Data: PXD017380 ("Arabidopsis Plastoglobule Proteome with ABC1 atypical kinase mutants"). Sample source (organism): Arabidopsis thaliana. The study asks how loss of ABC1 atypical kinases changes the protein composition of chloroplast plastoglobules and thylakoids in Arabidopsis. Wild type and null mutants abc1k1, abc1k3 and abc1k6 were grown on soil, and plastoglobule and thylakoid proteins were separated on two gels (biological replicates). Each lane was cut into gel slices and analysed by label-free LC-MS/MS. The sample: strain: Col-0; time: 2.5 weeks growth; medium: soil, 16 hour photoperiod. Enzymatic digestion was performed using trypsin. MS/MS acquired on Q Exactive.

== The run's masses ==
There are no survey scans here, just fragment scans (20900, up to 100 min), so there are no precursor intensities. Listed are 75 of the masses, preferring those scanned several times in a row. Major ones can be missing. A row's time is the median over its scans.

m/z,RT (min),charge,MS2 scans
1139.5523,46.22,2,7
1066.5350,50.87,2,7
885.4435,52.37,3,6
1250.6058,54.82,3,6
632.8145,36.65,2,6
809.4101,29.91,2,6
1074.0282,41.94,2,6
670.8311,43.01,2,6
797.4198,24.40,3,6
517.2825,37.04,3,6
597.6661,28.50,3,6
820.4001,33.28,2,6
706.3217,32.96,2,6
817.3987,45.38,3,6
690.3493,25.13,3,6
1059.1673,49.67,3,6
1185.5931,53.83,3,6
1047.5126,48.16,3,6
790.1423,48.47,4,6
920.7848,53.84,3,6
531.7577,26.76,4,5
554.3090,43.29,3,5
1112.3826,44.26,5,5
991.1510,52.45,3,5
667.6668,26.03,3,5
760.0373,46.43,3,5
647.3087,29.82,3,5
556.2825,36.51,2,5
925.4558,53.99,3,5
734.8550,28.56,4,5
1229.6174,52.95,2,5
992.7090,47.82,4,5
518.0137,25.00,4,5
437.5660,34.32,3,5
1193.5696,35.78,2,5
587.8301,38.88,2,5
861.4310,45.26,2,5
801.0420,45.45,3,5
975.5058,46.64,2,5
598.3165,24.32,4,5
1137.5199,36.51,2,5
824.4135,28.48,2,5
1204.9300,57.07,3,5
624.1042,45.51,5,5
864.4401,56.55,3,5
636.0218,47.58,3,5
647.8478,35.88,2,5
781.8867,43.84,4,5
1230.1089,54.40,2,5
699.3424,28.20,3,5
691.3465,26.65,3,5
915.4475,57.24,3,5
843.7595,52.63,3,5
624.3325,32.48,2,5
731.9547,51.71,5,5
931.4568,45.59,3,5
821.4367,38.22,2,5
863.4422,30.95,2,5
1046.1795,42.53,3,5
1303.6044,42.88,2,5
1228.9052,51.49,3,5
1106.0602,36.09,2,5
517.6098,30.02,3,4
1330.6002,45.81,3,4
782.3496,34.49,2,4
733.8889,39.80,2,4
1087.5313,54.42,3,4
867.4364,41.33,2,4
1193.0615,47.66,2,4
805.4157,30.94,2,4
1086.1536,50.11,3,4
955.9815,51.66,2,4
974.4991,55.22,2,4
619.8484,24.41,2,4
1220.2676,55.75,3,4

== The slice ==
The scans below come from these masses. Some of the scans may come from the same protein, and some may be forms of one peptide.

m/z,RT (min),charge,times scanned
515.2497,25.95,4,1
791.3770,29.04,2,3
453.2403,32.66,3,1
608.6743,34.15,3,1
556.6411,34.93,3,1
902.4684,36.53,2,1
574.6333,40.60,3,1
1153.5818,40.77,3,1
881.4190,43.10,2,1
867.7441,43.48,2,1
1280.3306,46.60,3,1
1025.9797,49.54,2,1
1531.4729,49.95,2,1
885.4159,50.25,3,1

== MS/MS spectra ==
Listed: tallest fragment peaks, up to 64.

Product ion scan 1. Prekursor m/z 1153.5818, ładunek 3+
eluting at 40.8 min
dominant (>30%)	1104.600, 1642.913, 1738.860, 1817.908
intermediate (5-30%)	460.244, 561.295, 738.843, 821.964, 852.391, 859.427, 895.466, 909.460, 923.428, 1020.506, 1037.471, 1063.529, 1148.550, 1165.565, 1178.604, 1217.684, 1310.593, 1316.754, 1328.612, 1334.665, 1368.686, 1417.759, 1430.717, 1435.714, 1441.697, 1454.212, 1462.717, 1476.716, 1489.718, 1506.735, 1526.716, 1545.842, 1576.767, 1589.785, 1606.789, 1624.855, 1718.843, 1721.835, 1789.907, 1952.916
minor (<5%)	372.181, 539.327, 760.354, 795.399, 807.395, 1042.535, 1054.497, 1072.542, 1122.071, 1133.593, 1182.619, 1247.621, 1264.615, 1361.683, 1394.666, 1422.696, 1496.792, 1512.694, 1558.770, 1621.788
Assigned peaks: no ion series assigned
Proposed peptide: no peptide assigned

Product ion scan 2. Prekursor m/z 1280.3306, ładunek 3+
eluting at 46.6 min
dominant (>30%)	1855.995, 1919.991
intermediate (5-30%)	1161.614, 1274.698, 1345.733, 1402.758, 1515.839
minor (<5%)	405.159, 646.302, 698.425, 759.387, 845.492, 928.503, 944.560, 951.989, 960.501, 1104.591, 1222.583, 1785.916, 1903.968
Assigned peaks: no ion series assigned
Proposed peptide: no reliable match

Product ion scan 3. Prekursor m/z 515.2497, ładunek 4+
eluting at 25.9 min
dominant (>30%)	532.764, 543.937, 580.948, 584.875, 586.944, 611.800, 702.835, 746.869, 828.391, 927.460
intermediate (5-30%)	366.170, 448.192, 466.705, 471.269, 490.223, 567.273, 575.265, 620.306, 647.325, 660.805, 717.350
Assigned peaks: 532.764 = y8++, 543.937 = y14+++, 567.273 = y4, 586.944 = y15+++, 611.800 = y10++, 647.325 = y11++, 702.835 = y12-NH3++, 746.869 = y13++, 828.391 = y6, 927.460 = y7
Proposed peptide: EAVEHAQATGHVNFQEYK (very high)
From: OVARIAN TUMOR DOMAIN-containing deubiquitinating enzyme 2 (OTU2, Q9LPT6)

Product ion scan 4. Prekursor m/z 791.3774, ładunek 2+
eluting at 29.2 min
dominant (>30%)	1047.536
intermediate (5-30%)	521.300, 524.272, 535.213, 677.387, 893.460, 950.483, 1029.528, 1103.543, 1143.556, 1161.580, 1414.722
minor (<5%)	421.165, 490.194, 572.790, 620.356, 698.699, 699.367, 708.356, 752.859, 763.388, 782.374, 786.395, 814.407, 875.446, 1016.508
Assigned peaks: 521.300 = y5, 524.272 = y11++, 535.213 = b5, 620.356 = y6, 677.387 = y7, 782.374 = precursor-H2O++, 875.446 = y9-H2O, 893.460 = y9, 950.483 = y10, 1029.528 = y11-H2O, 1047.536 = y11, 1143.556 = y12-H2O, 1161.580 = y12
Proposed peptide: FSGENPGTN(deam)GVSLSSK (high)
From: Phosphoglucan phosphatase LSF2, chloroplastic (LSF2, Q9SRK5)

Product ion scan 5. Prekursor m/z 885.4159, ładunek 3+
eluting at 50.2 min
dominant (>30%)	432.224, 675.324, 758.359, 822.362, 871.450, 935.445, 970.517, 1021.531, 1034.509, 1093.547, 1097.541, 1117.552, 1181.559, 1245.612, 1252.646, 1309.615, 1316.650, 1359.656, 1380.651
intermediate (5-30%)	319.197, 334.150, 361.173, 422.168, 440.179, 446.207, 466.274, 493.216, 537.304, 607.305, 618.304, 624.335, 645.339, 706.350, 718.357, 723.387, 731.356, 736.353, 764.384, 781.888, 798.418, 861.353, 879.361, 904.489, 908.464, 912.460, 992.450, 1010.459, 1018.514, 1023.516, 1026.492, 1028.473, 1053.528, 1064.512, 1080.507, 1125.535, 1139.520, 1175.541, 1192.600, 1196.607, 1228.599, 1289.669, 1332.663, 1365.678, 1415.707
Assigned peaks: 422.168 = b3-H2O, 432.224 = y4, 440.179 = b3, 446.207 = int(VAQM(ox)), 493.216 = b4-H2O, 618.304 = y5, 675.324 = y6, 731.356 = y13-H2O++, 758.359 = y7-CH4SO, 822.362 = y7, 871.450 = y8-CH4SO, 912.460 = y16-NH3++, 935.445 = y8, 970.517 = y9-CH4SO, 1010.459 = b9-H2O, 1028.473 = b9, 1034.509 = y9, 1117.552 = y10-CH4SO, 1175.541 = b10, 1181.559 = y10, 1245.612 = y11-CH4SO, 1309.615 = y11, 1316.650 = y12-CH4SO, 1380.651 = y12
Proposed peptide: EYFADSTTLFVAQM(ox)VLM(ox)GWAEGR (very high)
From: Photosystem I chlorophyll a/b-binding protein 6, chloroplastic (LHCA6, Q8LCQ4)

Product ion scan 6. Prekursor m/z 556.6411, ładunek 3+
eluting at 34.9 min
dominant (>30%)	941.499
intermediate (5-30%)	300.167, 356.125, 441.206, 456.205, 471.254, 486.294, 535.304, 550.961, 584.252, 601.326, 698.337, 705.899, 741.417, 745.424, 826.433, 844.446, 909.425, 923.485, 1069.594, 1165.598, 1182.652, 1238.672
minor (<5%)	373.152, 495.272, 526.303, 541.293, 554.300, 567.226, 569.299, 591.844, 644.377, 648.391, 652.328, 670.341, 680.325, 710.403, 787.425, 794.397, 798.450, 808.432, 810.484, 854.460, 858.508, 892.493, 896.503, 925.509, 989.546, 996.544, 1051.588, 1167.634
Assigned peaks: 373.152 = b3, 471.254 = y9++, 486.294 = y4, 535.304 = y10++, 550.961 = precursor-NH3+++, 569.299 = int(PGSVDI), 591.844 = y11++, 601.326 = y5, 648.391 = y12++, 705.899 = y13++, 741.417 = y14++, 787.425 = y7, 826.433 = y8-H2O, 844.446 = y8, 923.485 = y9-H2O, 941.499 = y9, 1051.588 = y10-H2O, 1069.594 = y10, 1165.598 = b11-NH3
Proposed peptide: WADLIKPGSVDIEPK (very high)
From: Photosystem I chlorophyll a/b-binding protein 6, chloroplastic (LHCA6, Q8LCQ4)

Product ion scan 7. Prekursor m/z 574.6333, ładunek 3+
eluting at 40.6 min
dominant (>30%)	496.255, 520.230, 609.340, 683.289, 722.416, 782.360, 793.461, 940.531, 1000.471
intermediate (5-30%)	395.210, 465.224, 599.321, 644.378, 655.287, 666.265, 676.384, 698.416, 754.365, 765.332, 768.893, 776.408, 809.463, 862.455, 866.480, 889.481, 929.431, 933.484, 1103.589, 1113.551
Assigned peaks: 395.210 = y3, 465.224 = b8++, 496.255 = y4, 520.230 = b5, 609.340 = y5, 666.265 = b6-NH3, 683.289 = b6, 722.416 = y6, 754.365 = a7, 765.332 = b7-NH3, 782.360 = b7, 793.461 = y7, 929.431 = b8, 940.531 = y8, 1000.471 = b9, 1113.551 = b10
Proposed peptide: HNGPNYVFALLTGYR (very high)
From: Cytochrome c1 1, heme protein, mitochondrial (CYC1-1, Q9LK29)

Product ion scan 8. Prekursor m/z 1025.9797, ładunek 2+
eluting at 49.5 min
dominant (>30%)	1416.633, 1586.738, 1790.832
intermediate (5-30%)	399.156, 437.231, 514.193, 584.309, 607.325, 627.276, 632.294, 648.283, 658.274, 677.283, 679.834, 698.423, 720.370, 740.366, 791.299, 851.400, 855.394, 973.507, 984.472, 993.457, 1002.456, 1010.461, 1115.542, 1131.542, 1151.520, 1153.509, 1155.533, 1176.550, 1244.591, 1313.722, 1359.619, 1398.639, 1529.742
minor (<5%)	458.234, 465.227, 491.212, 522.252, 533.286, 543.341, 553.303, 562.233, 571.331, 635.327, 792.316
Assigned peaks: 399.156 = y3, 465.227 = b4, 514.193 = y4, 571.331 = b6-CH4SO, 627.276 = y5, 635.327 = b6, 740.366 = y6, 855.394 = y7, 1002.456 = y8, 1115.542 = y9, 1244.591 = y10, 1359.619 = y11, 1398.639 = y12-H2O, 1416.633 = y12, 1529.742 = y13, 1586.738 = y14, 1790.832 = y16
Proposed peptide: M(ox)LGFGIGDELFDLIDHNE (very high)
From: Protein CHLORORESPIRATORY REDUCTION 6, chloroplastic (CRR6, O82258)

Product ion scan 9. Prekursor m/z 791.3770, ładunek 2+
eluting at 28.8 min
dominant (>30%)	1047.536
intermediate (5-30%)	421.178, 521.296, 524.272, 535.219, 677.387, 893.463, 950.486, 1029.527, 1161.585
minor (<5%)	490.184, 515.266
The same precursor as scan 4 and at about the same time. Recurring here: scan 4's b5, y5, y7, y9, y10, y11, y11++ and y12.
Assigned peaks: 421.178 = b4, 515.266 = y11-H2O++, 521.296 = y5, 524.272 = y11++, 535.219 = b5, 677.387 = y7, 893.463 = y9, 950.486 = y10, 1029.527 = y11-H2O, 1047.536 = y11, 1161.585 = y12
Proposed peptide: FSGENPGTN(deam)GVSLSSK (high)
From: Phosphoglucan phosphatase LSF2, chloroplastic (LSF2, Q9SRK5)

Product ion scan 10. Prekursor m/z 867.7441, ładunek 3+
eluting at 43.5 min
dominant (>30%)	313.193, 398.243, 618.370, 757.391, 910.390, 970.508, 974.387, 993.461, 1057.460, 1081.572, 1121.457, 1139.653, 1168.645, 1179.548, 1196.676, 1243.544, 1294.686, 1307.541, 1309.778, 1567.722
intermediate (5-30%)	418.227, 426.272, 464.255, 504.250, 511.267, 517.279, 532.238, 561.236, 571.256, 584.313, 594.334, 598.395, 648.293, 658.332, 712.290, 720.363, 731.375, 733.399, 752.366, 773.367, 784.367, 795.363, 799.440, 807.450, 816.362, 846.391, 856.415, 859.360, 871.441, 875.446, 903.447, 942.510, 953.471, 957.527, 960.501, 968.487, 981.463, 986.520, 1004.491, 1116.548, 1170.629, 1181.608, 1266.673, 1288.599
Assigned peaks: 418.227 = y3, 511.267 = int(PGGLW), 561.236 = y8++, 648.293 = y5-CH4SO, 712.290 = y5, 733.399 = b7-NH3, 784.367 = y13-CH4SO++, 795.363 = y6-CH4SO, 807.450 = b8, 816.362 = y13++, 859.360 = y6, 910.390 = y7-CH4SO, 942.510 = a9, 953.471 = b9-NH3, 970.508 = b9, 974.387 = y7, 1057.460 = y8-CH4SO, 1121.457 = y8, 1181.608 = b12, 1243.544 = y9-CH4SO, 1294.686 = b13, 1307.541 = y9, 1567.722 = y13-CH4SO
Proposed peptide: VNPKPDVGYPGGLWFDFM(ox)M(ox)WGR (high)
From: Photosystem I chlorophyll a/b-binding protein 6, chloroplastic (LHCA6, Q8LCQ4)
Another precursor seems to contribute: IAQIIGPVLDVAFPPGK, charge 2, m/z 868.01; its peaks: 398.243 = y4, 426.272 = b4, 1139.653 = y11, 1196.676 = y12

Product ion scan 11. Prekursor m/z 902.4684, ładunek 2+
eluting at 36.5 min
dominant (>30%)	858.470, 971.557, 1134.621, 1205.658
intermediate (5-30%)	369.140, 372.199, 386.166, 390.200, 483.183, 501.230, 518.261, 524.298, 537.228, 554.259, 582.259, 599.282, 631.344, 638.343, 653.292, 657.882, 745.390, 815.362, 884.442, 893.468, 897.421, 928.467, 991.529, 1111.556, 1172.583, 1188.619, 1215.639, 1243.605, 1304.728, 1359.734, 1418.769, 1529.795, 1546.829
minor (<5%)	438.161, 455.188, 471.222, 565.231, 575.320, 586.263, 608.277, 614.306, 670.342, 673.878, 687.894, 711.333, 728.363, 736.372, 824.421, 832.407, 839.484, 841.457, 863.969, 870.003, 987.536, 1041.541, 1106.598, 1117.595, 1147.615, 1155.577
Assigned peaks: 369.140 = b3-NH3, 386.166 = b3, 390.200 = y3, 471.222 = int(EQNV), 483.183 = b4-NH3, 501.230 = y4-NH3, 518.261 = y4, 582.259 = b5-NH3, 599.282 = b5, 631.344 = y5, 653.292 = b6-NH3, 728.363 = y6-NH3, 745.390 = y6, 858.470 = y7, 893.468 = precursor-H2O++, 971.557 = y8, 1041.541 = b9-H2O, 1117.595 = y9-NH3, 1134.621 = y9, 1155.577 = b10-H2O, 1205.658 = y10, 1304.728 = y11, 1418.769 = y12, 1529.795 = y13-NH3, 1546.829 = y13
Proposed peptide: QEQNVAYILNLQQDK (very high)
From: Phosphoglucan phosphatase LSF2, chloroplastic (LSF2, Q9SRK5)

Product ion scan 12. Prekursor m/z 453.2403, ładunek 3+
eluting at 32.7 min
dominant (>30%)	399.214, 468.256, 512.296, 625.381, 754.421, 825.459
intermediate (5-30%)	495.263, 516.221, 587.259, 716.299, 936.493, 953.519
Assigned peaks: 399.214 = y3, 468.256 = y8-H2O++, 495.263 = y4-NH3, 512.296 = y4, 516.221 = b4-NH3, 587.259 = b5-NH3, 625.381 = y5, 716.299 = b6-NH3, 754.421 = y6, 825.459 = y7, 936.493 = y8-NH3, 953.519 = y8
Proposed peptide: WFAQAELIHSR (very high)
From: Photosystem I chlorophyll a/b-binding protein 6, chloroplastic (LHCA6, Q8LCQ4)

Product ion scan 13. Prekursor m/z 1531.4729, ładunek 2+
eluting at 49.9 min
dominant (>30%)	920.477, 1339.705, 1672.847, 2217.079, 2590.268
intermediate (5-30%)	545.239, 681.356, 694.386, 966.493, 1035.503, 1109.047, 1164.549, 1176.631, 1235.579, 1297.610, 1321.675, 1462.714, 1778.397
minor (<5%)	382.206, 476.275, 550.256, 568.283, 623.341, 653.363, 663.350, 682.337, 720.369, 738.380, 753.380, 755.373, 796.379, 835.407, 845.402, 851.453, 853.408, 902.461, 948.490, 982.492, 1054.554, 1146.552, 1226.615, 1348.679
Assigned peaks: no ion series assigned
Proposed peptide: none found

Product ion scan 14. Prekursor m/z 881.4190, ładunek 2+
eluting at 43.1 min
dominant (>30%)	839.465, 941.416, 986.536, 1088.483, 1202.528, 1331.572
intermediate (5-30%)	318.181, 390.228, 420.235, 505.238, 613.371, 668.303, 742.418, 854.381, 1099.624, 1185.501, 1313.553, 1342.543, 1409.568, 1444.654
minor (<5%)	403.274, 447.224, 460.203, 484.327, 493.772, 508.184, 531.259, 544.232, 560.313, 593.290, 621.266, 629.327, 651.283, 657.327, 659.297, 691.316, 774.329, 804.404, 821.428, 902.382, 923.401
Assigned peaks: 318.181 = b3, 447.224 = int(GFIE), 505.238 = y5, 560.313 = b5, 657.327 = b6-NH3, 668.303 = y6, 804.404 = b7-NH3, 821.428 = b7, 854.381 = y7, 923.401 = y8-H2O, 941.416 = y8, 1088.483 = y9, 1185.501 = y10-NH3, 1202.528 = y10, 1313.553 = y11-H2O, 1331.572 = y11, 1444.654 = y12
Proposed peptide: LGFIENFSWYDAGSR (very high)
From: Photosystem I chlorophyll a/b-binding protein 6, chloroplastic (LHCA6, Q8LCQ4)

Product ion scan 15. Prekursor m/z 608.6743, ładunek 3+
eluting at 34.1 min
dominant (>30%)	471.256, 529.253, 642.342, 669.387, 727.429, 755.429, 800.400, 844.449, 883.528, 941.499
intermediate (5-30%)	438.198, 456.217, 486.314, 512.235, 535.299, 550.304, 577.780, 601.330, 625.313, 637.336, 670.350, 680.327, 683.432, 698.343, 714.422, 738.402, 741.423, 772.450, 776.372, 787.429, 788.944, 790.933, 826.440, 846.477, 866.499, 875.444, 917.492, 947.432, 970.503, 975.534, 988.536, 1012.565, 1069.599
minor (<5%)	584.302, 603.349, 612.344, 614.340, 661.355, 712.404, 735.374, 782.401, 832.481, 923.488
Compared with scan 6, the neutral mass is about 156.10 Da heavier. Recurring here: scan 6's y5, y7, y8, y9, y9++, y10, y10++ and y14++. Shifted by that mass: that scan's b3 to 529.253 (b4 here).
Assigned peaks: 456.217 = int(PGSVD), 471.256 = y9++, 512.235 = b4-NH3, 529.253 = b4, 535.299 = y10++, 584.302 = y5-NH3, 601.330 = y5, 603.349 = b11-H2O++, 625.313 = b5-NH3, 642.342 = b5, 661.355 = b12-NH3++, 727.429 = a6, 738.402 = b6-NH3, 741.423 = y14++, 755.429 = b6, 787.429 = y7, 790.933 = b14++, 826.440 = y8-H2O, 844.449 = y8, 866.499 = b7-NH3, 883.528 = b7, 923.488 = y9-H2O, 941.499 = y9, 1069.599 = y10
Proposed peptide: RWADLIKPGSVDIEPK (very high)
From: Photosystem I chlorophyll a/b-binding protein 6, chloroplastic (LHCA6, Q8LCQ4)

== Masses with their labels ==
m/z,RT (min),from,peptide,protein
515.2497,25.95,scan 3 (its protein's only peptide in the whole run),EAVEHAQATGHVNFQEYK,OTU2 (rests on one peptide)
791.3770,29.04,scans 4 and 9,FSGENPGTN(deam)GVSLSSK,LSF2
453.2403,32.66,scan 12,WFAQAELIHSR,LHCA6
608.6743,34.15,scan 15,RWADLIKPGSVDIEPK,LHCA6
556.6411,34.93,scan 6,WADLIKPGSVDIEPK,LHCA6
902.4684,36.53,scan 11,QEQNVAYILNLQQDK,LSF2
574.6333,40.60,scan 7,HNGPNYVFALLTGYR,CYC1-1
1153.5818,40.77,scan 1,unlabelled,-
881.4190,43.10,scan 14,LGFIENFSWYDAGSR,LHCA6
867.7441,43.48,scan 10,VNPKPDVGYPGGLWFDFM(ox)M(ox)WGR,LHCA6
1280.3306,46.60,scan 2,unlabelled,-
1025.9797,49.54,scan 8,M(ox)LGFGIGDELFDLIDHNE,CRR6
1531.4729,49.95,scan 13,unlabelled,-
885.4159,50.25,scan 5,EYFADSTTLFVAQM(ox)VLM(ox)GWAEGR,LHCA6

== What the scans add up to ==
- Scans 4, 9 and 11: 2 peptides of Phosphoglucan phosphatase LSF2, chloroplastic (LSF2, Q9SRK5). These scans cover residues 50-65 and 117-131 of its 282 residues.
- Scans 5, 6, 10, 12, 14 and 15: 6 peptides of Photosystem I chlorophyll a/b-binding protein 6, chloroplastic (LHCA6, Q8LCQ4). These scans cover residues 102-112, 130-183 and 188-209 of its 270 residues.